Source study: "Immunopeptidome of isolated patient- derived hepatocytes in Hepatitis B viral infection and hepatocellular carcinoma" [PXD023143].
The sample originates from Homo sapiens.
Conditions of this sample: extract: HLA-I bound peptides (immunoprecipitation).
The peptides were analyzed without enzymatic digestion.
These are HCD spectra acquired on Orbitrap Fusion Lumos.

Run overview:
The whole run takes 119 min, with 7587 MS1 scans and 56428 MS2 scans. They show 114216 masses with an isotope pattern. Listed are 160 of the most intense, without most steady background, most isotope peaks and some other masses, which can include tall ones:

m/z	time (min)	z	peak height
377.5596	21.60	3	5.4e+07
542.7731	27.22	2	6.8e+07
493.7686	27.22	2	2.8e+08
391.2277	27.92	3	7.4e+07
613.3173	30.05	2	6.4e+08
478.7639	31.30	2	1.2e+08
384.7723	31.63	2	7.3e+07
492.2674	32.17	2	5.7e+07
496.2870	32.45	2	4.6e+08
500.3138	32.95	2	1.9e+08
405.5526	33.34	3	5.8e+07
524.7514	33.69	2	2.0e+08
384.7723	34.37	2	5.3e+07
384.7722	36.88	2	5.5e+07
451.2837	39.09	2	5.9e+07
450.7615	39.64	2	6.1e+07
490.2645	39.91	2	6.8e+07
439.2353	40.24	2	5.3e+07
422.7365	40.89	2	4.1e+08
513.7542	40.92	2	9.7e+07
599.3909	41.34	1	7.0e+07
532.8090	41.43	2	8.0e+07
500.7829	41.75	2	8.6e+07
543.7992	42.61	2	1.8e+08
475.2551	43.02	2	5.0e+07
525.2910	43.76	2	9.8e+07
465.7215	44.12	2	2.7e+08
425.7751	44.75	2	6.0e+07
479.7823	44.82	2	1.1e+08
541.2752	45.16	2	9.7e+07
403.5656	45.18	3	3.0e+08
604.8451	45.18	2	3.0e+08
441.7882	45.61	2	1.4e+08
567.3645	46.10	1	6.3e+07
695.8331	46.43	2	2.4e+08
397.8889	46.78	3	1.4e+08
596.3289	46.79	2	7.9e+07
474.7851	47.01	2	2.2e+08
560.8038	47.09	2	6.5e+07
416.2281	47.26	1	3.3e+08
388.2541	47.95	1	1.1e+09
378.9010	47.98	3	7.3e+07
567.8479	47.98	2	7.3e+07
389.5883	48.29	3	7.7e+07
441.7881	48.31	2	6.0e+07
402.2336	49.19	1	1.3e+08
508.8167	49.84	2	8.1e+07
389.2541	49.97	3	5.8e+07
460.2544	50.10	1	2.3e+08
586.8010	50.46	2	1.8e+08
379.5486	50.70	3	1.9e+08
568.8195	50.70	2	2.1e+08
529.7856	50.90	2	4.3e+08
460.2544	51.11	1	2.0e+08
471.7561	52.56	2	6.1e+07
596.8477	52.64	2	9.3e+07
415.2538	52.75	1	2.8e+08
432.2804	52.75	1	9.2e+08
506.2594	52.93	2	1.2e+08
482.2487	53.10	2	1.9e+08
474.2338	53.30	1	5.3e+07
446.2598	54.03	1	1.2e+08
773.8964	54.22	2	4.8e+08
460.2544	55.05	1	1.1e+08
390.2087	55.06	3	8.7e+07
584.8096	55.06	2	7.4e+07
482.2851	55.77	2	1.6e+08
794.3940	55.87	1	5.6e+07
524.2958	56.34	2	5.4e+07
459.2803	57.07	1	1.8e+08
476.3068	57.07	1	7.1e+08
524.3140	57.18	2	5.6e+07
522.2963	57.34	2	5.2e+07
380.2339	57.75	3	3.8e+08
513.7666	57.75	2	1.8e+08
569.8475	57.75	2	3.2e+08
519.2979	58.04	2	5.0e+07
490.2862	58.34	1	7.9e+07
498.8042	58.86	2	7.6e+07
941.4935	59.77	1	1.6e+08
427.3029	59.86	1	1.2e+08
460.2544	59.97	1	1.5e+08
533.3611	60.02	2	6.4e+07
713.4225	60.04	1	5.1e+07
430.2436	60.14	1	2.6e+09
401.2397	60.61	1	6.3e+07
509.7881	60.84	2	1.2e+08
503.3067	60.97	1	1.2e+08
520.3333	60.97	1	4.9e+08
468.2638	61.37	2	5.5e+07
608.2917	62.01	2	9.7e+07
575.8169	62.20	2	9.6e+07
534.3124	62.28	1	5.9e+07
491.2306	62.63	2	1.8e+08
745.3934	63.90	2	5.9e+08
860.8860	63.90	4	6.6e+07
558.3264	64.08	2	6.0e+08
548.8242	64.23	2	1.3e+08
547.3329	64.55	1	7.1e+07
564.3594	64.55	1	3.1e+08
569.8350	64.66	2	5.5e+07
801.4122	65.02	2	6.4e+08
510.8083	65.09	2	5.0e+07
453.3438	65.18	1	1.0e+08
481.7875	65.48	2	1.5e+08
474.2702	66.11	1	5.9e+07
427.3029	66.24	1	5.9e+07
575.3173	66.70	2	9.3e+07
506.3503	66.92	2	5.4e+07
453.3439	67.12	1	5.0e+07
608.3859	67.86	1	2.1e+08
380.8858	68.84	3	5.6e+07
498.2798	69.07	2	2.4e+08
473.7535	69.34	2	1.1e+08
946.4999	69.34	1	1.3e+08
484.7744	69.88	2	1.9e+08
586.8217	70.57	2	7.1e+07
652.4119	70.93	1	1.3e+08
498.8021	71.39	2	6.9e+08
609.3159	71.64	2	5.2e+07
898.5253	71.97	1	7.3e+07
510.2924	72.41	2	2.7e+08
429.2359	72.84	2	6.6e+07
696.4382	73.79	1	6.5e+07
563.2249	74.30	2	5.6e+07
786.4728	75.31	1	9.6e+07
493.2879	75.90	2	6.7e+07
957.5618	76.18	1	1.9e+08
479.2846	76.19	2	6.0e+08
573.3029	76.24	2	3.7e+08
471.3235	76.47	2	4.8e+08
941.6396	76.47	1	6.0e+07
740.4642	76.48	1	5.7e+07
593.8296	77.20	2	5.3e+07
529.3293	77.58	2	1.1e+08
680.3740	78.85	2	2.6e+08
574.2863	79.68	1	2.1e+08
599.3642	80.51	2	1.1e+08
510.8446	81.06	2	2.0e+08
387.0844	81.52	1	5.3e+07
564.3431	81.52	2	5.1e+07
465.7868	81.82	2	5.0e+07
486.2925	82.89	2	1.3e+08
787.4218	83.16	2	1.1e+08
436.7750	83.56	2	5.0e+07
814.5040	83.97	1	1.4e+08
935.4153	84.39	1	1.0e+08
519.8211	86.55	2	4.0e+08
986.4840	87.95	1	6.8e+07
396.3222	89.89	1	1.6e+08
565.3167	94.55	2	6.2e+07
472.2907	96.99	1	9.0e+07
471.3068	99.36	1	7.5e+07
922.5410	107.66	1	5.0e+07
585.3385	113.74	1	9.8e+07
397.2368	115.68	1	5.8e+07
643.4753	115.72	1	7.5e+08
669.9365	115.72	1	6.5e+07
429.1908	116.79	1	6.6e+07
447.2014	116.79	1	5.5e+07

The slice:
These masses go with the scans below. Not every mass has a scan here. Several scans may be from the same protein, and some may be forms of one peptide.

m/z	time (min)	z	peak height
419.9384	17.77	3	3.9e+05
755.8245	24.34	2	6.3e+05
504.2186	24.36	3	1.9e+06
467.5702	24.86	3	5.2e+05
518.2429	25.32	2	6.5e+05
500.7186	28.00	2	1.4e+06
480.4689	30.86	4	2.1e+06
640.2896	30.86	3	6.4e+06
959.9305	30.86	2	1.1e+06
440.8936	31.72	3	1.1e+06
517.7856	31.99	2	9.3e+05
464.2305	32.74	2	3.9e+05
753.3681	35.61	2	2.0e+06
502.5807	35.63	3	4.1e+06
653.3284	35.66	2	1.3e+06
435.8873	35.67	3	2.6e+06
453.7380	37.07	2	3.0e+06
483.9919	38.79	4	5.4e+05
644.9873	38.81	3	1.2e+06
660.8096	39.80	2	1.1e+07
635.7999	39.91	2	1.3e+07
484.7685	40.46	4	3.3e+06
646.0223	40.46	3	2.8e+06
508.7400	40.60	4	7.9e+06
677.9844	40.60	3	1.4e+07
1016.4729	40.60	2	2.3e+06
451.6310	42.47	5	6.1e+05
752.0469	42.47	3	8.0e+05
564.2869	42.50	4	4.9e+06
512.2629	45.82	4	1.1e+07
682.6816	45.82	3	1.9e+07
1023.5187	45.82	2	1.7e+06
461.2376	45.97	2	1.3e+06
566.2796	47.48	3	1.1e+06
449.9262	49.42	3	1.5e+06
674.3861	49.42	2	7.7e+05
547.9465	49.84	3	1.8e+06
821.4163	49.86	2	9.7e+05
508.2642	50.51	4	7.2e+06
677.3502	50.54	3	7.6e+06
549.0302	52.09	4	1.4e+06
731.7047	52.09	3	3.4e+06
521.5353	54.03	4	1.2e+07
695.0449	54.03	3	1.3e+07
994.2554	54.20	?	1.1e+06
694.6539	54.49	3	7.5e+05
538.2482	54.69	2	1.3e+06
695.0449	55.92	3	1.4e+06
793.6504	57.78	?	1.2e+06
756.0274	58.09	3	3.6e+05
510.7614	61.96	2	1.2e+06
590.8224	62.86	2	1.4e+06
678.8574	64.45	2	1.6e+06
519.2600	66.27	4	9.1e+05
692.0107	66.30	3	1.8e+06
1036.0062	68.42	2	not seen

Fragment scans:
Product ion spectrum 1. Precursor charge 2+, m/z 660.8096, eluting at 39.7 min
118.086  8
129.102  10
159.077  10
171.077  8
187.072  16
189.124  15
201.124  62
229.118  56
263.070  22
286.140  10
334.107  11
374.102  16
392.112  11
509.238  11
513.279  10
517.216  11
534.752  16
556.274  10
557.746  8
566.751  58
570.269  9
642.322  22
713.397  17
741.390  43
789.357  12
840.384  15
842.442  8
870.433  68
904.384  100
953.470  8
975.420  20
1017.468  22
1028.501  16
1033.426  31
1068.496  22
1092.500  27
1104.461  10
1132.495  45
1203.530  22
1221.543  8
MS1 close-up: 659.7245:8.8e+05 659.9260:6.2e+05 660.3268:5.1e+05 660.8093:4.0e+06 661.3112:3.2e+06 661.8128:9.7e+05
Peak identities: y1 (118.086), y2 (189.124), y10 (1092.500), y11 (1221.543), b2 (229.118), b3 (286.140), b5 (513.279), b6 (642.322), b7 (741.390), b8 (870.433), b9 (1017.468), b9++ (509.238), b10 (1132.495), b10++ (566.751), b11 (1203.530), y10-CH4SO (1028.501), b9-CH4SO (953.470), b10-CH4SO (1068.496), b10-H2O++ (557.746), a2 (201.124), a7 (713.397), a8 (842.442), internal EG-CO (159.077), internal EG (187.072), internal M(ox)D (263.070), internal M(ox)DA (334.107), internal EM(ox)D-H2O (374.102), internal EM(ox)D (392.112)
Ranked matches:
  VEGAREVEM(ox)DAV (99%)

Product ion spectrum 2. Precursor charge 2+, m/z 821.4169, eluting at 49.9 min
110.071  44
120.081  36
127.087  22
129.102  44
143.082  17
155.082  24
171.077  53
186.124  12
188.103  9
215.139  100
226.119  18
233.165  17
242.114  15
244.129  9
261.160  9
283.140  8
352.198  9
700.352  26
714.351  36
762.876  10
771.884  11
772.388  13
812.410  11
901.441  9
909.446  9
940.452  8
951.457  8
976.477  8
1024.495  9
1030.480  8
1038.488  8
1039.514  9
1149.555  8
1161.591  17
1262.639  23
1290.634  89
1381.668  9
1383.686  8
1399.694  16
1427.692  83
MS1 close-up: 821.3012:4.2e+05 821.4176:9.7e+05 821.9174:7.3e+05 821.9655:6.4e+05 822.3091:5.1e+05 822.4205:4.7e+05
Peak identities: y2 (215.139), y3 (352.198), y12 (1381.668), b2 (261.160), b10 (1161.591), b11 (1290.634), b12 (1427.692), b12++ (714.351), b13++ (762.876), a2 (233.165), a11 (1262.639), a12 (1399.694), prec-H2O++ (812.410), imm. H (110.071), imm. F (120.081)
Ranked matches:
  FLEEATRVSQEHPV (90%)

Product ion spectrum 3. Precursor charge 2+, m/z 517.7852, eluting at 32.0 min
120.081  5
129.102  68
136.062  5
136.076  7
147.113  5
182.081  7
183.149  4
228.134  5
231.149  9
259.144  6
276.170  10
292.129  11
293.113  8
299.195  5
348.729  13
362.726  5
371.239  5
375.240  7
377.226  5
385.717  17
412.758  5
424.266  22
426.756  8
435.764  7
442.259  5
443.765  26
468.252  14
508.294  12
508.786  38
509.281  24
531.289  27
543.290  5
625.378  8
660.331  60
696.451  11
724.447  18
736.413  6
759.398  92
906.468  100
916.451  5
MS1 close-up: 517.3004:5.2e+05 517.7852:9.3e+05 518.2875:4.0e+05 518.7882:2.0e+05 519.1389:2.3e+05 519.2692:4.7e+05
Peak identities: y5 (531.289), y6 (660.331), y7 (759.398), y8 (906.468), b2 (276.170), b3 (375.240), b2-NH3 (259.144), b5-H2O (543.290), b7-H2O++ (385.717), imm. F (120.081)
Ranked matches:
  KFVEGAREV (99%)

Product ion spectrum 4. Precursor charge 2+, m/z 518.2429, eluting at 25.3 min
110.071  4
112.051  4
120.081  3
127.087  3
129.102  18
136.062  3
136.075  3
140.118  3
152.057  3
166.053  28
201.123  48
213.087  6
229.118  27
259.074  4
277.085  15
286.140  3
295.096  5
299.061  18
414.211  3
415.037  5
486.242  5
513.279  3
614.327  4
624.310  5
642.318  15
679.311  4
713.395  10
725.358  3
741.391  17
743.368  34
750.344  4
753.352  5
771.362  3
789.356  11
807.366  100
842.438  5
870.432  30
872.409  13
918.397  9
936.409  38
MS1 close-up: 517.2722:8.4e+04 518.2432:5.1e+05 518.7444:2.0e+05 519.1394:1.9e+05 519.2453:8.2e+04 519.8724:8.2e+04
Compared with scan 1, the neutral mass is about 285.13 Da lighter. Shared peaks include scan 1's b2, b3, b5, b6, b7 and b8. Shifted by that mass: scan 1's y10 to 807.366 (y7 here), y11 to 936.409 (y8 here).
Peak identities: y1 (166.053), y2 (295.096), y5 (679.311), y6 (750.344), y7 (807.366), y8 (936.409), b2 (229.118), b3 (286.140), b5 (513.279), b6 (642.318), b7 (741.391), b8 (870.432), y2-H2O (277.085), y7-CH4SO (743.368), y7-H2O (789.356), y8-CH4SO (872.409), y8-H2O (918.397), b6-H2O (624.310), a2 (201.123), a6 (614.327), a7 (713.395), a8 (842.438), prec-CH4SO++ (486.242), internal EGAR (414.211)
Ranked matches:
  VEGAREVEM(ox) (99%)

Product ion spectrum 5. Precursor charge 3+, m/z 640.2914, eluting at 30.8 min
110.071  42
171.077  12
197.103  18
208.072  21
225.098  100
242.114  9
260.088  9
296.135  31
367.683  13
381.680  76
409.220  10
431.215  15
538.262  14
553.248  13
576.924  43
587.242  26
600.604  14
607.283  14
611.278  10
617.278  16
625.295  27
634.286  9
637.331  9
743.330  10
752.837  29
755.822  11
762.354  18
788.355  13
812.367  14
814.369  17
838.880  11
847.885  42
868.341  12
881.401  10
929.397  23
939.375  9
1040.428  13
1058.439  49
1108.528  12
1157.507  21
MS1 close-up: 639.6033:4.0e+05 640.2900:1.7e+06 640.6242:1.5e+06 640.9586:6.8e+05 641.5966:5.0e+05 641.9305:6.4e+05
Peak identities: y6 (587.242), y8 (743.330), y9 (814.369), y10 (929.397), y11 (1058.439), y12 (1157.507), y15++ (755.822), y16++ (812.367), y17++ (847.885), y18+++ (611.278), b2 (225.098), b3 (296.135), b4 (409.220), b6 (625.295), b7 (762.354), b7++ (381.680), b8++ (431.215), b10++ (553.248), b12++ (617.278), y11-H2O (1040.428), y17-H2O++ (838.880), b6-H2O (607.283), a2 (197.103), prec-H2O+++ (634.286), internal SGD (260.088), imm. H (110.071)
Ranked matches:
  SHAISEHVEDAGVHSGDAT (99%)

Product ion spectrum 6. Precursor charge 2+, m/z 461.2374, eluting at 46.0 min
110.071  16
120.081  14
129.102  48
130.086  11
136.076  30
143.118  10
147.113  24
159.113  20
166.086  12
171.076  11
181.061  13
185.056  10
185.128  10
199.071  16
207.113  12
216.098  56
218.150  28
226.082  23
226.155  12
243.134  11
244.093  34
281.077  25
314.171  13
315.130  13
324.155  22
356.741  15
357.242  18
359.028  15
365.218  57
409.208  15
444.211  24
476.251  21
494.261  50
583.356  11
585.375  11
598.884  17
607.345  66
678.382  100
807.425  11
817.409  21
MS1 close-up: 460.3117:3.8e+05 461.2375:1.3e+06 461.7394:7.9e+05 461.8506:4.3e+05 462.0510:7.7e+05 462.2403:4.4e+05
Peak identities: y1 (147.113), y2 (218.150), y3 (365.218), y4 (494.261), y5 (607.345), y6 (678.382), y7 (807.425), b2 (244.093), b3 (315.130), y1-H2O (129.102), y1-NH3 (130.086), y4-H2O (476.251), b2-H2O (226.082), a2 (216.098), internal AL (185.128), internal LE (243.134), internal EAL (314.171), imm. F (120.081)
Ranked matches:
  NEALEFAK (99%)

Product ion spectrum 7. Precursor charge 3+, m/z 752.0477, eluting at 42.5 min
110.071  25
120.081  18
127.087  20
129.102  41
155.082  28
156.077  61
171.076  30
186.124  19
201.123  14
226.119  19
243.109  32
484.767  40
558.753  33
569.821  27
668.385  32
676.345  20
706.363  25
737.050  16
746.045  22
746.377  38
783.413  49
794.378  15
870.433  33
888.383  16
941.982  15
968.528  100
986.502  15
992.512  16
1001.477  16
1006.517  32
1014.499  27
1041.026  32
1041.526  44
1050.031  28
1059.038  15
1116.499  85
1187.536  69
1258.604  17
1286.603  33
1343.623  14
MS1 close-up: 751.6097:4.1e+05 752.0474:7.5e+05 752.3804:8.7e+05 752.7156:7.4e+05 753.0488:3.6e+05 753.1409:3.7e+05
Peak identities: y1 (156.077), y2 (243.109), y6 (668.385), y7 (783.413), y9 (968.528), y9++ (484.767), y11++ (569.821), b8 (870.433), b9 (1001.477), b10 (1116.499), b10++ (558.753), b11 (1187.536), b12 (1286.603), b13 (1343.623), b19++ (1006.517), b20++ (1050.031), b20-H2O++ (1041.026), b20-NH3++ (1041.526), a2 (201.123), a12 (1258.604), prec-H2O+++ (746.045), prec-NH3+++ (746.377), internal GK (186.124), imm. H (110.071)
Ranked matches:
  VEGAREVEMDAVGKDGRVISH (99%)

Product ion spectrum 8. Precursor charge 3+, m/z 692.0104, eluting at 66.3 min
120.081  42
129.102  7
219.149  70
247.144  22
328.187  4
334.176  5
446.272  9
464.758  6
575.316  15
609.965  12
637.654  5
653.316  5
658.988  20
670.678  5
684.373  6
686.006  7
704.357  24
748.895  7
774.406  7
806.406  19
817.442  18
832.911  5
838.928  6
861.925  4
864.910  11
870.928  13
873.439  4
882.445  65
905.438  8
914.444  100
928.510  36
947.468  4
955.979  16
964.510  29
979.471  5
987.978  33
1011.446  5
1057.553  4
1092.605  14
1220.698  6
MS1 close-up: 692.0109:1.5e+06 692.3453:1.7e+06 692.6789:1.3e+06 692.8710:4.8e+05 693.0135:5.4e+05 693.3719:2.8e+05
Peak identities: y4 (446.272), y5 (575.316), y6 (704.357), y7 (817.442), y8 (964.510), y9 (1092.605), y10 (1220.698), y11++ (684.373), y12++ (748.895), y13++ (806.406), y14++ (870.928), y15++ (914.444), y15+++ (609.965), y16++ (987.978), y16+++ (658.988), b2 (247.144), b3 (334.176), y13-CH4SO++ (774.406), y14-CH4SO++ (838.928), y14-H2O++ (861.925), y15-CH4SO++ (882.445), y15-H2O++ (905.438), y16-CH4SO++ (955.979), y16-NH3++ (979.471), a2 (219.149), prec-CH4SO+++ (670.678), prec-H2O+++ (686.006), imm. F (120.081)
Ranked matches:
  VFSEDEM(ox)KKFLEEATRV (99%)

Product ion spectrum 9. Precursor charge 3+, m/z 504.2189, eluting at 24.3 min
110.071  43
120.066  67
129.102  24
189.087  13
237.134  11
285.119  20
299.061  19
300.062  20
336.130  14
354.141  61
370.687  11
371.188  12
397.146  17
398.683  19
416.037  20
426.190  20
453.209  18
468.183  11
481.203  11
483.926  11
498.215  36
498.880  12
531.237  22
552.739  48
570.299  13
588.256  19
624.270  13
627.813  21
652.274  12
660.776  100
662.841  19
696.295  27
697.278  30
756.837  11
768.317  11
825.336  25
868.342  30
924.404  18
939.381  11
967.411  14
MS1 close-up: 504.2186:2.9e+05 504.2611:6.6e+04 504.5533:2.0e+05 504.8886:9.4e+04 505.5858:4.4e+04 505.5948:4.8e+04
Peak identities: y1 (120.066), b3 (354.141), b4 (453.209), b6 (697.278), b7 (768.317), b8 (825.336), b9 (924.404), b10++ (531.237), b13++ (660.776), b14++ (696.295), y6-H2O++ (285.119), y9-H2O++ (398.683), b3-H2O (336.130), a2 (189.087), prec-H2O+++ (498.215), internal HV (237.134), internal HSGD (397.146), internal HVED (481.203), imm. H (110.071)
Ranked matches:
  SEHVEDAGVHSGDAT (99%)

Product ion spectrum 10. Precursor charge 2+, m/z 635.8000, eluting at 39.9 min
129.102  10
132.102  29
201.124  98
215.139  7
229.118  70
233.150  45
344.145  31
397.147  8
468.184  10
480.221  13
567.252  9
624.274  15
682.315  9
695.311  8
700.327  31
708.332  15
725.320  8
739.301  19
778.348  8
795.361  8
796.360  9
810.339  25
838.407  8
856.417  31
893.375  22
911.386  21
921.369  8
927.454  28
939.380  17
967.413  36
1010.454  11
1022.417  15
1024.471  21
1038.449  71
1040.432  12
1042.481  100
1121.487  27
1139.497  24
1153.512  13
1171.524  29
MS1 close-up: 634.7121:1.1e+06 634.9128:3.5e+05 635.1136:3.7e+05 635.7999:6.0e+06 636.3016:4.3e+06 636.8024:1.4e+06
Peak identities: y1 (132.102), y2 (233.150), y7 (700.327), y9 (856.417), y10 (927.454), y11 (1042.481), y12 (1171.524), b2 (229.118), b3 (344.145), b7 (708.332), b8 (795.361), b10 (967.413), b11 (1038.449), b12 (1139.497), y2-H2O (215.139), y7-H2O (682.315), y9-H2O (838.407), y11-H2O (1024.471), y12-H2O (1153.512), b12-H2O (1121.487), a2 (201.124), a11 (1010.454), internal HSGD (397.147)
Ranked matches:
  VEDAGVHSGDATL (99%)

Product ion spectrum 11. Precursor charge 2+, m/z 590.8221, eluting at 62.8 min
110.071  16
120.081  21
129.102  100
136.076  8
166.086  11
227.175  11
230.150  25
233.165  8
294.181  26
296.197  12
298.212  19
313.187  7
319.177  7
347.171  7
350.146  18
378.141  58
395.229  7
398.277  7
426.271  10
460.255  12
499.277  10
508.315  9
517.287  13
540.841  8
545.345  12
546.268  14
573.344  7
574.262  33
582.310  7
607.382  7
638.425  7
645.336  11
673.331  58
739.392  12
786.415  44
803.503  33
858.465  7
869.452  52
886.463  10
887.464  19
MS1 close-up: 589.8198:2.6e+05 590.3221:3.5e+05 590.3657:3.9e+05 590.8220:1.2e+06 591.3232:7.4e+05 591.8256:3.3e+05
Peak identities: y1 (166.086), y2 (294.181), y3 (395.229), y4 (508.315), y5 (607.382), y7 (803.503), b3 (378.141), b5 (574.262), b6 (673.331), b7 (786.415), b8 (887.464), b8-H2O (869.452), b9-H2O++ (499.277), a3 (350.146), a5 (546.268), a6 (645.336), prec-NH3++ (582.310), internal TK (230.150), internal PVV (296.197), internal PVVLTK (638.425), imm. H (110.071), imm. F (120.081)
Ranked matches:
  (pyro)-QEHPVVLTKF (99%)

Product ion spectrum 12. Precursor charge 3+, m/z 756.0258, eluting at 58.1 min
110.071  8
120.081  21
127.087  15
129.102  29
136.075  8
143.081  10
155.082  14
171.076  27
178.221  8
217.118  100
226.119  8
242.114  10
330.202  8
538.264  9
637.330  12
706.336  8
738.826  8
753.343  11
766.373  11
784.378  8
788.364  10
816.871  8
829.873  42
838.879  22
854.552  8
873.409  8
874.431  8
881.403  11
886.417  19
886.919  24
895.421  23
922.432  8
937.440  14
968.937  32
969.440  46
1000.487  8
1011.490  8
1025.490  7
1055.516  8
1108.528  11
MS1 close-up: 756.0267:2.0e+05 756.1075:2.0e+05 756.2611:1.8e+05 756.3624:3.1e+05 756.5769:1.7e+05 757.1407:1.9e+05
Peak identities: y2 (217.118), y3 (330.202), b5 (538.264), b6 (637.330), b7 (766.373), b8 (881.403), b11 (1108.528), b17++ (838.879), b18++ (895.421), b19++ (968.937), b20++ (1025.490), b17-H2O++ (829.873), b18-H2O++ (886.417), imm. H (110.071), b18-H2O++ isotope (886.919), b19++ isotope (969.440)
Ranked matches:
  AISEHVEDAGVHSGDATLM(ox)LPT (90%)

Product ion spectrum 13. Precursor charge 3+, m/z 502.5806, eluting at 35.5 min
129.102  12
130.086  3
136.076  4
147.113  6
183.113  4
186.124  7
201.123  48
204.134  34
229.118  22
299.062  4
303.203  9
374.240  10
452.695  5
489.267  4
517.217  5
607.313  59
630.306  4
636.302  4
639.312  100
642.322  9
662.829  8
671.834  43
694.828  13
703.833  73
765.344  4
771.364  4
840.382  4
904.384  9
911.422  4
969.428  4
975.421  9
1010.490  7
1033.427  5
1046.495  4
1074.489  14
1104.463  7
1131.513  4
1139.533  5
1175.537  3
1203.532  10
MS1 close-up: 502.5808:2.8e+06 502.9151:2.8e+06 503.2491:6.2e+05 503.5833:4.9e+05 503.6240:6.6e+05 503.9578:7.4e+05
Against scan 1, this peptide measures about 185.12 Da heavier. Shared peaks include scan 1's b2, b6 and b11. Shifted by that mass: scan 1's y1 to 303.203 (y3 here), y2 to 374.240 (y4 here).
Peak identities: y1 (147.113), y2 (204.134), y3 (303.203), y4 (374.240), y5 (489.267), y6 (636.302), y7 (765.344), y12++ (639.312), y13++ (703.833), b2 (229.118), b6 (642.322), b11 (1203.532), y1-H2O (129.102), y1-NH3 (130.086), y2-H2O (186.124), y12-CH4SO++ (607.313), y12-H2O++ (630.306), y13-CH4SO++ (671.834), y13-H2O++ (694.828), b11-CH4SO (1139.533), a2 (201.123), a11 (1175.537)
Ranked matches:
  VEGAREVEM(ox)DAVGK (99%)

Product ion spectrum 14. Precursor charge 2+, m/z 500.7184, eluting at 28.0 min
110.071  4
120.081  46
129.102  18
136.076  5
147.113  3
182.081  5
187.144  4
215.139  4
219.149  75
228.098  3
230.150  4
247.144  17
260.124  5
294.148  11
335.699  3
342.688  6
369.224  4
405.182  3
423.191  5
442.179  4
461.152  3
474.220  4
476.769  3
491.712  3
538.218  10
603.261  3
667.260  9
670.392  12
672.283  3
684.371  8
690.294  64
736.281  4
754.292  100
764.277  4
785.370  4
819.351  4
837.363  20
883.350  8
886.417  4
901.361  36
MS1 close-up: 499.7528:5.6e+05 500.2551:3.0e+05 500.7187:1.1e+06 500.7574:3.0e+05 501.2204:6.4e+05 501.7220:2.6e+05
Peak identities: y1 (147.113), y2 (294.148), y3 (423.191), y4 (538.218), y5 (667.260), y6 (754.292), y7 (901.361), b2 (247.144), y1-H2O (129.102), y2-CH4SO (230.150), y3-H2O (405.182), y4-CH4SO (474.220), y5-CH4SO (603.261), y6-CH4SO (690.294), y6-H2O (736.281), y7-CH4SO (837.363), y7-H2O (883.350), y7-H2O++ (442.179), a2 (219.149), prec-H2O++ (491.712), internal SEDE (461.152), imm. F (120.081)
Ranked matches:
  VFSEDEM(ox)K (99%)

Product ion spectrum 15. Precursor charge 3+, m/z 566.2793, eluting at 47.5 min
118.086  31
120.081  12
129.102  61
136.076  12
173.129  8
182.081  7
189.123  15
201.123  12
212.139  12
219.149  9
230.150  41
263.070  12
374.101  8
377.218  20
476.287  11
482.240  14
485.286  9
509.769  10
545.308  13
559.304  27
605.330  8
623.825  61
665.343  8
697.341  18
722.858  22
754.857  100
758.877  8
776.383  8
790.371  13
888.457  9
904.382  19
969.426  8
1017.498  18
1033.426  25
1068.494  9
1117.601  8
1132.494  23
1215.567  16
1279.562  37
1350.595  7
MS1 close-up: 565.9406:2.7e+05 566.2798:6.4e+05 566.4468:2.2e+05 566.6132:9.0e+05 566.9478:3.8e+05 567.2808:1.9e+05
Relative to scan 1, this peptide measures about 376.21 Da heavier. Recurring here: scan 1's y1 and y2. Shifted by that mass, divided by the ion's charge: that scan's b2 to 605.330 (b5 here), b7 to 1117.601 (b10 here), b9++ to 697.341 (b12++ here), b10++ to 754.857 (b13++ here).
Peak identities: y1 (118.086), y2 (189.123), b2 (230.150), b3 (377.218), b4 (476.287), b5 (605.330), b9++ (509.769), b10 (1117.601), b10++ (559.304), b11++ (623.825), b12++ (697.341), b13++ (754.857), b14++ (790.371), b2-H2O (212.139), internal M(ox)D (263.070), imm. F (120.081)
Ranked matches:
  TKFVEGAREVEM(ox)DAV (99%)

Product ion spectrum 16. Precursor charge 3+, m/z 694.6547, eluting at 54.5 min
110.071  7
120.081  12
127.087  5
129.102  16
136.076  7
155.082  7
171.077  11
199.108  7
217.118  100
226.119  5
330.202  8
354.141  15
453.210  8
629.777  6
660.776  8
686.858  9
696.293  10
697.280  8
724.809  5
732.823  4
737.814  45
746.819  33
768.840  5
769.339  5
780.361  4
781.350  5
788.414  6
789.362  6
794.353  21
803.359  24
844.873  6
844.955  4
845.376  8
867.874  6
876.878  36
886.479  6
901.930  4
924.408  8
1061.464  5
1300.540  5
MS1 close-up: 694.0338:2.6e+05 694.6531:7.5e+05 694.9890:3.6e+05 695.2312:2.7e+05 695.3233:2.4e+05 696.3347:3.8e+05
Compared with scan 12, the neutral mass is about 184.11 Da lighter. Shared peaks include scan 12's y2 and y3. Moved by the same mass, divided by the ion's charge: that scan's b5 to 354.141 (b3 here), b6 to 453.210 (b4 here), b8 to 697.280 (b6 here), b11 to 924.408 (b9 here), b17++ to 746.819 (b15++ here).
Peak identities: y2 (217.118), y3 (330.202), b3 (354.141), b4 (453.210), b6 (697.280), b9 (924.408), b10 (1061.464), b13++ (660.776), b14++ (696.293), b15++ (746.819), b16++ (803.359), b17++ (876.878), y2-H2O (199.108), b15-H2O++ (737.814), b16-H2O++ (794.353), b17-H2O++ (867.874), imm. H (110.071)
Ranked matches:
  SEHVEDAGVHSGDATLM(ox)LPT (99%)

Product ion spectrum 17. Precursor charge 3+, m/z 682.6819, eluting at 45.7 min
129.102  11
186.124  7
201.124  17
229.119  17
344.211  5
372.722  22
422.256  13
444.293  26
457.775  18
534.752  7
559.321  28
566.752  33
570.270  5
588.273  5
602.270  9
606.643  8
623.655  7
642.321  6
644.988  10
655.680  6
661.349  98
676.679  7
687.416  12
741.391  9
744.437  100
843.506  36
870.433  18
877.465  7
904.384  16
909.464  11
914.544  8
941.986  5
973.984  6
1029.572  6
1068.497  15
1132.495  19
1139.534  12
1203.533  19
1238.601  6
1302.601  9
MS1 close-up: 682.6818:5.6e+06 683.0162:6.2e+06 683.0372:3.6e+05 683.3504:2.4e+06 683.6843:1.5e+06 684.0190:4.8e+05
Relative to scan 13, the neutral mass is about 540.30 Da heavier. Shared peaks include scan 13's b2, b6 and b11. Moved by the same mass: scan 13's y1 to 687.416 (y6 here), y2 to 744.437 (y7 here), y3 to 843.506 (y8 here), y4 to 914.544 (y9 here), y5 to 1029.572 (y10 here).
Peak identities: y4 (444.293), y5 (559.321), y6 (687.416), y6++ (344.211), y7 (744.437), y7++ (372.722), y8 (843.506), y8++ (422.256), y9 (914.544), y9++ (457.775), y10 (1029.572), y17++ (909.464), y17+++ (606.643), y18++ (973.984), b2 (229.119), b6 (642.321), b7 (741.391), b8 (870.433), b10 (1132.495), b10++ (566.752), b11 (1203.533), b11++ (602.270), b12 (1302.601), y17-CH4SO++ (877.465), y18-CH4SO++ (941.986), b10-CH4SO (1068.497), b11-CH4SO (1139.534), b12-CH4SO (1238.601), a2 (201.124), prec-CH4SO+++ (661.349), prec-H2O+++ (676.679), internal GK (186.124)
Ranked matches:
  VEGAREVEM(ox)DAVGKDGRVI (99%)

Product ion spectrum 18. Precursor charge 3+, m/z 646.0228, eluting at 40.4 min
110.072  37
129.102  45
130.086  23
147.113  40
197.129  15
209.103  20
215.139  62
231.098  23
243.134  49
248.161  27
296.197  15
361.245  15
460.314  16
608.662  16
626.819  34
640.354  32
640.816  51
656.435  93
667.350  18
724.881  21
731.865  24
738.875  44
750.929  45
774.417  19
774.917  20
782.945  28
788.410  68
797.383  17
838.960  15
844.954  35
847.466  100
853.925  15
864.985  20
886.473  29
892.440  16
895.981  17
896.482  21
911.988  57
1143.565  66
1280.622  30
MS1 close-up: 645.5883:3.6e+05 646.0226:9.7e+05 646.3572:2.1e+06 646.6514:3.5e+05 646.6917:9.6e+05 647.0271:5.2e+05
Peak identities: y1 (147.113), y2 (248.161), y3 (361.245), y4 (460.314), y6 (656.435), y14++ (782.945), y15++ (847.466), y16++ (911.988), b2 (243.134), b8 (886.473), b10 (1143.565), b11 (1280.622), b11++ (640.816), b13++ (738.875), b14++ (788.410), b15++ (844.954), y1-H2O (129.102), y1-NH3 (130.086), y15-NH3++ (838.960), a2 (215.139), internal PV (197.129), internal PVV (296.197), imm. H (110.072)
Ranked matches:
  LEEATRVSQEHPVVLTK (99%)

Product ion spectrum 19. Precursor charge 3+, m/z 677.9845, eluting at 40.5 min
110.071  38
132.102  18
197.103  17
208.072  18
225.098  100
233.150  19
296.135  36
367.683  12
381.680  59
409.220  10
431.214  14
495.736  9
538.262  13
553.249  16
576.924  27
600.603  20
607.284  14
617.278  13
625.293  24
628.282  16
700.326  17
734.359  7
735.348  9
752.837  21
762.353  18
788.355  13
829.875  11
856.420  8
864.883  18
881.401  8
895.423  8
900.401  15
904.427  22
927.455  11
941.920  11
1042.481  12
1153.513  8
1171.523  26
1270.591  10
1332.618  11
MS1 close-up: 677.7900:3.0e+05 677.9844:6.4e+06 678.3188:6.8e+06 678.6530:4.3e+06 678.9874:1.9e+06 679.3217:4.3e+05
Relative to scan 5, this peptide measures about 113.08 Da heavier. The peaks in common include that scan's b3, b4, b6, b7, b7++, b8++, b10++ and b12++. Moved by the same mass: that scan's y6 to 700.326 (y7 here), y8 to 856.420 (y9 here), y9 to 927.455 (y10 here), y10 to 1042.481 (y11 here), y11 to 1171.523 (y12 here).
Peak identities: y1 (132.102), y2 (233.150), y7 (700.326), y9 (856.420), y10 (927.455), y11 (1042.481), y12 (1171.523), y13 (1270.591), y18++ (904.427), b2 (225.098), b3 (296.135), b4 (409.220), b6 (625.293), b7 (762.353), b7++ (381.680), b8++ (431.214), b9++ (495.736), b10++ (553.249), b12++ (617.278), b13 (1332.618), b14++ (735.348), b17++ (864.883), b18++ (900.401), y12-H2O (1153.513), y18-H2O++ (895.423), b6-H2O (607.284), b19-H2O++ (941.920), a2 (197.103), a7 (734.359), imm. H (110.071)
Ranked matches:
  SHAISEHVEDAGVHSGDATL (99%)

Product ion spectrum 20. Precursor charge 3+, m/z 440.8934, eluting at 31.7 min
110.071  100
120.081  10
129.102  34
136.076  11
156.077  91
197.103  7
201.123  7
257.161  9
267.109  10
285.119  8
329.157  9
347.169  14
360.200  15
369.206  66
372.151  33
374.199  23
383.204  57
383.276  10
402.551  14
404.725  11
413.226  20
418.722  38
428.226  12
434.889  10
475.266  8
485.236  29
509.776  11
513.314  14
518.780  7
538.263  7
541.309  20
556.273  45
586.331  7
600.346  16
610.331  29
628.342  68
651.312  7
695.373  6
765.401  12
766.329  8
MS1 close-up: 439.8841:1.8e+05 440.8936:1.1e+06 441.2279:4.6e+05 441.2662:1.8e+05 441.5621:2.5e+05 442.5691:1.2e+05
Peak identities: y1 (156.077), y2 (285.119), y3 (372.151), y4 (485.236), y5 (556.273), y6++ (347.169), y11+++ (402.551), b3 (329.157), b4 (428.226), b5 (541.309), b6 (628.342), b7 (765.401), b7++ (383.204), b8++ (418.722), b9++ (475.266), b10++ (518.780), y2-H2O (267.109), y5-H2O (538.263), b6-H2O (610.331), b7-H2O++ (374.199), b10-H2O++ (509.776), a5 (513.314), a6 (600.346), prec-H2O+++ (434.889), internal IS (201.123), imm. H (110.071)
Ranked matches:
  DGRVISHAISEH (99%)

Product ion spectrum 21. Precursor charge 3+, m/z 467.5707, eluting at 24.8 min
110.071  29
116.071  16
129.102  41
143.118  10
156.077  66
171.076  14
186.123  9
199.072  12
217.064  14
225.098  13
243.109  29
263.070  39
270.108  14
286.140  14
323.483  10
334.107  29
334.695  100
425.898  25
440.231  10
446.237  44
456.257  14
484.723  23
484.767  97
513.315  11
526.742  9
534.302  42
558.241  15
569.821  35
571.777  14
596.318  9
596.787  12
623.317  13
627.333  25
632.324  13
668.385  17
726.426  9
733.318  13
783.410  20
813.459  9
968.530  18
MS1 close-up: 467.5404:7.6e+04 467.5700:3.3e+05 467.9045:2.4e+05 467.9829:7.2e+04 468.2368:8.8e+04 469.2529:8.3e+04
Relative to scan 7, this peptide measures about 853.43 Da lighter. The peaks in common include that scan's y1, y2, y6, y7, y9, y9++ and y11++. Moved by the same mass, divided by the ion's charge: that scan's b10 to 263.070 (b2 here), b11 to 334.107 (b3 here), b20++ to 623.317 (b12++ here).
Peak identities: y1 (156.077), y2 (243.109), y6 (668.385), y6++ (334.695), y7 (783.410), y8++ (456.257), y9 (968.530), y9++ (484.767), y10++ (534.302), y11++ (569.821), y12++ (627.333), b2 (263.070), b3 (334.107), b7 (733.318), b12++ (623.317), y2-H2O (225.098), b2-CH4SO (199.072), b3-CH4SO (270.108), prec-CH4SO+++ (446.237), internal GK (186.123), internal DAV (286.140), imm. H (110.071)
Ranked matches:
  M(ox)DAVGKDGRVISH (99%)

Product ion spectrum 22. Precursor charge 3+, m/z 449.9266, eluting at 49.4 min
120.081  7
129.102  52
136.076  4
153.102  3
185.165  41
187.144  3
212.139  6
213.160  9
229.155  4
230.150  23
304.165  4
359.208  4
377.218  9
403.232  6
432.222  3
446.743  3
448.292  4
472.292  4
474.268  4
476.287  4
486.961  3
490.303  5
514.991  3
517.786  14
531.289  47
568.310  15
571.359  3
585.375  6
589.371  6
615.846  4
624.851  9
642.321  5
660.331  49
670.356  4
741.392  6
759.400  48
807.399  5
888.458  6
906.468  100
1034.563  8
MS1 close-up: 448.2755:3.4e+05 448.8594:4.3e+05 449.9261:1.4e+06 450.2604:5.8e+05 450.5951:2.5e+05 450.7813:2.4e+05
Against scan 3, this peptide measures about 313.20 Da heavier. Shared peaks include scan 3's y5, y6, y7 and y8. Moved by the same mass: that scan's b2 to 589.371 (b5 here).
Peak identities: y3 (403.232), y4 (474.268), y5 (531.289), y6 (660.331), y7 (759.400), y8 (906.468), y9 (1034.563), y9++ (517.786), y10++ (568.310), y11++ (624.851), b2 (213.160), b5 (589.371), b11++ (615.846), y6-H2O (642.321), y7-H2O (741.392), y8-H2O (888.458), b5-H2O (571.359), a2 (185.165), internal TK-H2O (212.139), internal TK (230.150), internal TKF-H2O (359.208), internal TKF (377.218), internal TKFV (476.287), internal LTKF (490.303), imm. F (120.081)
Ranked matches:
  VLTKFVEGAREV (99%)

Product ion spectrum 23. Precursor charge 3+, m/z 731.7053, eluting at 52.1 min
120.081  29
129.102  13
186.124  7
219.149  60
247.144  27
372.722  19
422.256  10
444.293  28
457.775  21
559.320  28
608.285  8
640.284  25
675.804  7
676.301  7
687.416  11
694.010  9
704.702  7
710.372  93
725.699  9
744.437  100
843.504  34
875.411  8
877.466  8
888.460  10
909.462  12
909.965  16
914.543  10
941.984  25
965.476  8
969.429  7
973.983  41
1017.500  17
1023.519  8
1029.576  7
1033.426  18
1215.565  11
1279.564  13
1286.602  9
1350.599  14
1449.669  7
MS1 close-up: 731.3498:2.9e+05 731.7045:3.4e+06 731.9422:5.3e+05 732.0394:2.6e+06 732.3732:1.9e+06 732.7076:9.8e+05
Relative to scan 17, this peptide measures about 147.07 Da heavier. Recurring here: that scan's y7++, y8, y8++, y9, y9++, y10, y17++ and y18++. Shifted by that mass, divided by the ion's charge: that scan's b7 to 888.460 (b8 here), b8 to 1017.500 (b9 here), b10 to 1279.564 (b11 here), b10++ to 640.284 (b11++ here), b11 to 1350.599 (b12 here).
Peak identities: y4 (444.293), y5 (559.320), y6 (687.416), y7 (744.437), y7++ (372.722), y8 (843.504), y8++ (422.256), y9 (914.543), y9++ (457.775), y10 (1029.576), y17++ (909.462), y18++ (973.983), y19++ (1023.519), b2 (247.144), b8 (888.460), b9 (1017.500), b11 (1279.564), b11++ (640.284), b12 (1350.599), b12++ (675.804), b13 (1449.669), b16++ (875.411), y17-CH4SO++ (877.466), y18-CH4SO++ (941.984), y18-NH3++ (965.476), b11-CH4SO (1215.565), b12-CH4SO (1286.602), a2 (219.149), prec-CH4SO+++ (710.372), prec-H2O+++ (725.699), internal GK (186.124), imm. F (120.081), b12++ isotope (676.301), y17++ isotope (909.965)
Ranked matches:
  FVEGAREVEM(ox)DAVGKDGRVI (99%)

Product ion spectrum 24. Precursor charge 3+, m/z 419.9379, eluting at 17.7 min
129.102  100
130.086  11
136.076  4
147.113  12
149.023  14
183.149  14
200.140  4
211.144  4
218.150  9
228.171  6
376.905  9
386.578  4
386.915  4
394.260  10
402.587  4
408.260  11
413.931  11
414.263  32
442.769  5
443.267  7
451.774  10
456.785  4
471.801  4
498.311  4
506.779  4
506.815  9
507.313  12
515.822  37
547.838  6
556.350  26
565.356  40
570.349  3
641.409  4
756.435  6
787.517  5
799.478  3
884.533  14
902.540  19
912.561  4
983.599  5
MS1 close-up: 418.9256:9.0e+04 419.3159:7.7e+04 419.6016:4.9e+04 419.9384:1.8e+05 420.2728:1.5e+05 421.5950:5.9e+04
Peak identities: y1 (147.113), y2 (218.150), y7 (787.517), y7++ (394.260), y8 (902.540), y8++ (451.774), y9++ (515.822), y10++ (565.356), b2 (228.171), b7 (799.478), b10++ (556.350), y1-H2O (129.102), y1-NH3 (130.086), y2-H2O (200.140), y8-H2O (884.533), y8-H2O++ (442.769), y9-H2O++ (506.815), y9-NH3++ (507.313), b2-NH3 (211.144), b10-NH3++ (547.838), prec-H2O+++ (413.931), prec-NH3+++ (414.263)
Ranked matches:
  KVKDATRKIAK (99%)

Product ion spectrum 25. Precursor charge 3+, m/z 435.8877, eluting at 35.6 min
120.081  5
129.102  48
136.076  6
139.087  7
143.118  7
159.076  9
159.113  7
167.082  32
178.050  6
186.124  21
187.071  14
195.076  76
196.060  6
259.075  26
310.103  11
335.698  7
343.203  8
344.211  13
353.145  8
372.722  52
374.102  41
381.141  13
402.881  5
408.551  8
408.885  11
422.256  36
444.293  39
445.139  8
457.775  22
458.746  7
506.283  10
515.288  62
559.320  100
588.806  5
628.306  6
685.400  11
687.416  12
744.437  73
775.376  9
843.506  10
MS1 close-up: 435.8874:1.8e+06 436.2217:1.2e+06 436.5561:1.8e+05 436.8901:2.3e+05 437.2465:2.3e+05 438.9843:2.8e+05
Compared with scan 17, this peptide measures about 740.38 Da lighter. Shared peaks include scan 17's y5, y6, y6++, y7, y7++, y8, y8++ and y9++.
Peak identities: y4 (444.293), y5 (559.320), y6 (687.416), y6++ (344.211), y7 (744.437), y7++ (372.722), y8 (843.506), y8++ (422.256), y9++ (457.775), y10++ (515.288), y11++ (588.806), y6-NH3++ (335.698), y10-H2O++ (506.283), b2-H2O (259.075), b3-H2O (374.102), b4-H2O (445.139), internal DA-CO (159.076), internal GK (186.124), internal DA (187.071)
Ranked matches:
  EM(ox)DAVGKDGRVI (99%)

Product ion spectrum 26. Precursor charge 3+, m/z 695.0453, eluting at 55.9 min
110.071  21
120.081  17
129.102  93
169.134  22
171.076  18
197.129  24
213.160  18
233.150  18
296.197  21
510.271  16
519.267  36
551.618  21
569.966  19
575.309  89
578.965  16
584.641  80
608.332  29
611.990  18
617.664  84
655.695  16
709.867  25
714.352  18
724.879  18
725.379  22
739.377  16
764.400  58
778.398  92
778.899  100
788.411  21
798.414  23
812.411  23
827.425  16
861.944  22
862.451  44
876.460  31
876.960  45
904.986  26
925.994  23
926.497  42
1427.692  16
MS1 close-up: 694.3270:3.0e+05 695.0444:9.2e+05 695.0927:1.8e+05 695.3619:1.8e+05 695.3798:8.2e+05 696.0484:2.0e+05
Peak identities: y2 (233.150), b12++ (709.867), b13++ (778.398), b15++ (876.460), b16++ (925.994), imm. H (110.071), imm. F (120.081), b13++ isotope (778.899), b15++ isotope (876.960), b16++ isotope (926.497)
Ranked matches:
  KFLEEATRVSQEHPVVLT (60%)
  something else (40%)

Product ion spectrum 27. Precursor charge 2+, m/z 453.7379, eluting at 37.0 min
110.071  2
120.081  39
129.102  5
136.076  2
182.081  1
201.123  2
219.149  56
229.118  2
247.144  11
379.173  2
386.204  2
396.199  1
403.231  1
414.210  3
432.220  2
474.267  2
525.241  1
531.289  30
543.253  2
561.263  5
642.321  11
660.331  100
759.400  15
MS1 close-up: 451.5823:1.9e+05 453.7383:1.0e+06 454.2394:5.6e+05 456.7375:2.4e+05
Against scan 3, this peptide measures about 128.09 Da lighter. The peaks in common include scan 3's y5, y6 and y7. Moved by the same mass: that scan's b3 to 247.144 (b2 here).
Peak identities: y3 (403.231), y4 (474.267), y5 (531.289), y6 (660.331), y7 (759.400), b2 (247.144), y2-H2O (229.118), y3-NH3 (386.204), y6-H2O (642.321), a2 (219.149), internal EGAR (414.210), imm. F (120.081)
Ranked matches:
  FVEGAREV (99%)

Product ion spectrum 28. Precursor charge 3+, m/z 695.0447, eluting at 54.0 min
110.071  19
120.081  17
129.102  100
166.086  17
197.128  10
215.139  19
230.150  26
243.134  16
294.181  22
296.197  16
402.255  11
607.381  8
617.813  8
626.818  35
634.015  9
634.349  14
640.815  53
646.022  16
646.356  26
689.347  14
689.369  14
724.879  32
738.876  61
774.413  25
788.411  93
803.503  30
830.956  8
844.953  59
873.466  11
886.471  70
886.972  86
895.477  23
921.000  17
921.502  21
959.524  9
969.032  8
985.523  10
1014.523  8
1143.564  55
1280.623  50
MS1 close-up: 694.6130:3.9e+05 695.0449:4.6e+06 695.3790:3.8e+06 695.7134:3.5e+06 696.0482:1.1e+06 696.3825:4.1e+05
Relative to scan 18, this peptide measures about 147.07 Da heavier. The peaks in common include that scan's b2, b8, b10, b11, b11++, b13++, b14++ and b15++. Moved by the same mass, divided by the ion's charge: that scan's y1 to 294.181 (y2 here), y4 to 607.381 (y5 here), y6 to 803.503 (y7 here), y15++ to 921.000 (y16++ here), y16++ to 985.523 (y17++ here).
Peak identities: y1 (166.086), y2 (294.181), y5 (607.381), y7 (803.503), y7++ (402.255), y16++ (921.000), y17++ (985.523), b2 (243.134), b8 (886.471), b9 (1014.523), b10 (1143.564), b11 (1280.623), b11++ (640.815), b12++ (689.347), b13++ (738.876), b14++ (788.411), b15++ (844.953), b16++ (895.477), b17++ (959.524), a2 (215.139), prec-NH3+++ (689.369), internal PV (197.128), internal TK (230.150), internal PVV (296.197), imm. H (110.071), imm. F (120.081), y16++ isotope (921.502)
Ranked matches:
  LEEATRVSQEHPVVLTKF (99%)

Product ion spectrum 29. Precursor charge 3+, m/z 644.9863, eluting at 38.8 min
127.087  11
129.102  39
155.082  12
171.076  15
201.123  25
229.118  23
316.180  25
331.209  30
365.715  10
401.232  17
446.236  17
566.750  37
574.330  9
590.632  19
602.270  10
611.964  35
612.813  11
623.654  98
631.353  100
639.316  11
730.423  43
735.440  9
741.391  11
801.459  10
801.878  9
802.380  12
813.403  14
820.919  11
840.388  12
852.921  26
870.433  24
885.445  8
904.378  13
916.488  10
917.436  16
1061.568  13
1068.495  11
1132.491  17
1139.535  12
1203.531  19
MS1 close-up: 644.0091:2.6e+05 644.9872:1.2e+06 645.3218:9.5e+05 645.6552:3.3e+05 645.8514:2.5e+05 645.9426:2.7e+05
Compared with scan 17, this peptide measures about 113.09 Da lighter. The peaks in common include scan 17's b2, b7, b8, b10, b10++, b11 and b11++. Moved by the same mass, divided by the ion's charge: scan 17's y4 to 331.209 (y3 here), y5 to 446.236 (y4 here), y6 to 574.330 (y5 here), y7 to 631.353 (y6 here), y7++ to 316.180 (y6++ here).
Peak identities: y3 (331.209), y4 (446.236), y5 (574.330), y6 (631.353), y6++ (316.180), y7 (730.423), y7++ (365.715), y8 (801.459), y8++ (401.232), y9 (916.488), y16++ (852.921), y17++ (917.436), y17+++ (611.964), b2 (229.118), b7 (741.391), b8 (870.433), b10 (1132.491), b10++ (566.750), b11 (1203.531), b11++ (602.270), b15++ (801.878), y16-CH4SO++ (820.919), y17-CH4SO++ (885.445), b10-CH4SO (1068.495), b11-CH4SO (1139.535), a2 (201.123), prec-CH4SO+++ (623.654), prec-NH3+++ (639.316), b15++ isotope (802.380)
Ranked matches:
  VEGAREVEM(ox)DAVGKDGRV (99%)

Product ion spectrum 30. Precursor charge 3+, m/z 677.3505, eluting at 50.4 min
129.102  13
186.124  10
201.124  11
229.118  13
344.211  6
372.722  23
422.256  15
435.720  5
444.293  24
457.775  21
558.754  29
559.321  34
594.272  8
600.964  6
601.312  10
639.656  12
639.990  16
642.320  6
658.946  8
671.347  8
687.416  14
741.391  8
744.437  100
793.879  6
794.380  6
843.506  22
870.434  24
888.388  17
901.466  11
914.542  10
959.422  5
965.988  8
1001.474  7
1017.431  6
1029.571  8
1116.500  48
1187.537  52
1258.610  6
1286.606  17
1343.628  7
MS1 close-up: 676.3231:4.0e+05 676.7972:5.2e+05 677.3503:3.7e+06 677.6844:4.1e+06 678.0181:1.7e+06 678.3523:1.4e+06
Relative to scan 17, this peptide measures about 15.99 Da lighter. Recurring here: that scan's y6++, y7, y7++, y8, y8++, y9, y9++ and y10. Moved by the same mass, divided by the ion's charge: scan 17's b10 to 1116.500, b10++ to 558.754, b11 to 1187.537, b11++ to 594.272, b12 to 1286.606.
Peak identities: y4 (444.293), y5 (559.321), y6 (687.416), y6++ (344.211), y7 (744.437), y7++ (372.722), y8 (843.506), y8++ (422.256), y9 (914.542), y9++ (457.775), y10 (1029.571), y17++ (901.466), y17+++ (601.312), y18++ (965.988), b2 (229.118), b6 (642.320), b7 (741.391), b8 (870.434), b8++ (435.720), b9 (1001.474), b10 (1116.500), b10++ (558.754), b11 (1187.537), b11++ (594.272), b12 (1286.606), b13 (1343.628), b15++ (793.879), a2 (201.124), a12 (1258.610), prec-H2O+++ (671.347), internal GK (186.124), b15++ isotope (794.380)
Ranked matches:
  VEGAREVEMDAVGKDGRVI (99%)

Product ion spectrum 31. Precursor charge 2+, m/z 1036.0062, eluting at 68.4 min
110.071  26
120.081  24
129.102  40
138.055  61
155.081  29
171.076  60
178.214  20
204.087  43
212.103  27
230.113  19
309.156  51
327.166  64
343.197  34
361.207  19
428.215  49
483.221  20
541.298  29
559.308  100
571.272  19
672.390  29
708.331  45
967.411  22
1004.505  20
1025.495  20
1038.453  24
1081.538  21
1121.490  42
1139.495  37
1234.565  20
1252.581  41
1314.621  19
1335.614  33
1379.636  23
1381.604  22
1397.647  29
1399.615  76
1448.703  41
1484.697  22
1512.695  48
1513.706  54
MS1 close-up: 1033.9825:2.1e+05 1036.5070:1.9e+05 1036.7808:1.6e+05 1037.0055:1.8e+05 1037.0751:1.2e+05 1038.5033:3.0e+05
Against scan 10, this peptide measures about 800.41 Da heavier. The peaks in common include that scan's b7, b10, b11 and b12.
Peak identities: y3 (361.207), y5 (559.308), y6 (672.390), b6 (571.272), b7 (708.331), b10 (967.411), b11 (1038.453), b12 (1139.495), b13 (1252.581), b14 (1399.615), b15 (1512.695), y3-H2O (343.197), y5-H2O (541.298), b12-H2O (1121.490), b13-H2O (1234.565), b14-CH4SO (1335.614), b14-H2O (1381.604), b15-CH4SO (1448.703), a15 (1484.697), internal TQ-H2O (212.103), internal TQ (230.113), internal PTQ-H2O (309.156), internal PTQ (327.166), internal PTQT (428.215), imm. H (110.071), b15 isotope (1513.706)
Ranked matches:
  VEDAGVHSGDATLM(ox)LPTQTI (90%)

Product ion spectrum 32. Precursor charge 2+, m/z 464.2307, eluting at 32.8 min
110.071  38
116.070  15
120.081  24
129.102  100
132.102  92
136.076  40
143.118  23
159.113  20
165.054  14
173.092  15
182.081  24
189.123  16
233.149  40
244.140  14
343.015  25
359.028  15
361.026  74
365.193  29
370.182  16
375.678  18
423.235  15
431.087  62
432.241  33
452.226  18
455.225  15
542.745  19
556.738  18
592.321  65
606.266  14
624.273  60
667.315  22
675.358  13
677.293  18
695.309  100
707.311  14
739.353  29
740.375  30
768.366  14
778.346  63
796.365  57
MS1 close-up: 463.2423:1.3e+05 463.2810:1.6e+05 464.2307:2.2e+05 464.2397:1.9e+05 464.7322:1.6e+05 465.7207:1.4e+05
Compared with scan 10, the neutral mass is about 343.14 Da lighter. Recurring here: that scan's y1 and y2. Moved by the same mass: that scan's b7 to 365.193 (b4 here), b8 to 452.226 (b5 here), b10 to 624.273 (b7 here), b11 to 695.309 (b8 here), b12 to 796.365 (b9 here).
Peak identities: y1 (132.102), y2 (233.149), b4 (365.193), b5 (452.226), b7 (624.273), b8 (695.309), b9 (796.365), b7-H2O (606.266), b8-H2O (677.293), b9-H2O (778.346), a8 (667.315), a9 (768.366), prec-H2O++ (455.225), internal AT (173.092), imm. H (110.071)
Ranked matches:
  AGVHSGDATL (95%)

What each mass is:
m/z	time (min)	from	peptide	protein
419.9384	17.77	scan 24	KVKDATRKIAK	CPS1
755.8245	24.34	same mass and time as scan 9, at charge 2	SEHVEDAGVHSGDAT	CPS1
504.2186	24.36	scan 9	SEHVEDAGVHSGDAT	CPS1
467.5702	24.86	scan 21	M(ox)DAVGKDGRVISH	CPS1
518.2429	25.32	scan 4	VEGAREVEM(ox)	CPS1
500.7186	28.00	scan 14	VFSEDEM(ox)K	CPS1
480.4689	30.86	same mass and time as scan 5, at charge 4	SHAISEHVEDAGVHSGDAT	CPS1
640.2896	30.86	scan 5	SHAISEHVEDAGVHSGDAT	CPS1
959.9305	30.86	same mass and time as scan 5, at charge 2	SHAISEHVEDAGVHSGDAT	CPS1
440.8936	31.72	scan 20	DGRVISHAISEH	CPS1
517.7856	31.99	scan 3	KFVEGAREV	CPS1
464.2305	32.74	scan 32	AGVHSGDATL	CPS1 (or a close relative)
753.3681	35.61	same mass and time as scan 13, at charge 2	VEGAREVEM(ox)DAVGK	CPS1
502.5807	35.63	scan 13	VEGAREVEM(ox)DAVGK	CPS1
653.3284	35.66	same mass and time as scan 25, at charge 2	EM(ox)DAVGKDGRVI	CPS1
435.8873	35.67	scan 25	EM(ox)DAVGKDGRVI	CPS1
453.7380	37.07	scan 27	FVEGAREV	CPS1
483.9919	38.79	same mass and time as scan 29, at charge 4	VEGAREVEM(ox)DAVGKDGRV	CPS1
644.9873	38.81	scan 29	VEGAREVEM(ox)DAVGKDGRV	CPS1
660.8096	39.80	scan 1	VEGAREVEM(ox)DAV	CPS1
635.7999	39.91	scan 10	VEDAGVHSGDATL	CPS1
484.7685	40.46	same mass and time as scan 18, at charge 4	LEEATRVSQEHPVVLTK	CPS1
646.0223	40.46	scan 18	LEEATRVSQEHPVVLTK	CPS1
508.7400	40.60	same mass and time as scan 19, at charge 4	SHAISEHVEDAGVHSGDATL	CPS1
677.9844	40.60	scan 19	SHAISEHVEDAGVHSGDATL	CPS1
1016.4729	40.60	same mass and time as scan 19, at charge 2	SHAISEHVEDAGVHSGDATL	CPS1
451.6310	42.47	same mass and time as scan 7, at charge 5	VEGAREVEMDAVGKDGRVISH	CPS1
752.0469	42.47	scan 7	VEGAREVEMDAVGKDGRVISH	CPS1
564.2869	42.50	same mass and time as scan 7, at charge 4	VEGAREVEMDAVGKDGRVISH	CPS1
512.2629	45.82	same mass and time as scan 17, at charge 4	VEGAREVEM(ox)DAVGKDGRVI	CPS1
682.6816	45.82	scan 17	VEGAREVEM(ox)DAVGKDGRVI	CPS1
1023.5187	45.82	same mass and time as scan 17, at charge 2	VEGAREVEM(ox)DAVGKDGRVI	CPS1
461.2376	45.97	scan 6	NEALEFAK	CPS1
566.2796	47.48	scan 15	TKFVEGAREVEM(ox)DAV	CPS1
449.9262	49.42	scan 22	VLTKFVEGAREV	CPS1
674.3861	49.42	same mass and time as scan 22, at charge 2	VLTKFVEGAREV	CPS1
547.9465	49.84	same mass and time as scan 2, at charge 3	FLEEATRVSQEHPV	CPS1
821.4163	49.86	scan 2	FLEEATRVSQEHPV	CPS1
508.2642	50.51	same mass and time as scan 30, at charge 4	VEGAREVEMDAVGKDGRVI	CPS1
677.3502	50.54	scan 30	VEGAREVEMDAVGKDGRVI	CPS1
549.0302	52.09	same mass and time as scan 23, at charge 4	FVEGAREVEM(ox)DAVGKDGRVI	CPS1
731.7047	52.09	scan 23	FVEGAREVEM(ox)DAVGKDGRVI	CPS1
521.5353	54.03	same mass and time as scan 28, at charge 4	LEEATRVSQEHPVVLTKF	CPS1
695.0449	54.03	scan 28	LEEATRVSQEHPVVLTKF	CPS1
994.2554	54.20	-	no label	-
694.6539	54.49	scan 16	SEHVEDAGVHSGDATLM(ox)LPT	CPS1
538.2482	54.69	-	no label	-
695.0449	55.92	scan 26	KFLEEATRVSQEHPVVLT (uncertain)	CPS1, if the peptide is right
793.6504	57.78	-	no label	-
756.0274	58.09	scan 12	AISEHVEDAGVHSGDATLM(ox)LPT	CPS1
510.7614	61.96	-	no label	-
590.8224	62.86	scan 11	(pyro)-QEHPVVLTKF	CPS1
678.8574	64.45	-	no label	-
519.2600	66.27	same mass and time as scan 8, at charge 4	VFSEDEM(ox)KKFLEEATRV	CPS1
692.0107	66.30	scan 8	VFSEDEM(ox)KKFLEEATRV	CPS1
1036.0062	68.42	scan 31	VEDAGVHSGDATLM(ox)LPTQTI	CPS1

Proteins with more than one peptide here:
- Scans 1, 2, 3, 4, 5, 6, 7, 8, 9, 10, 11, 12, 13, 14, 15, 16, 17, 18, 19, 20, 21, 22, 23, 24, 25, 27, 28, 29, 30, 31 and 32: 30 peptides of Carbamoyl-phosphate synthase [ammonia], mitochondrial (CPS1, P31327). These scans cover residues 1113-1120, 1142-1215 and 1222-1232 of its 1500 residues. 1 of the peptides could also come from a close relative. Scan 26 may belong here too.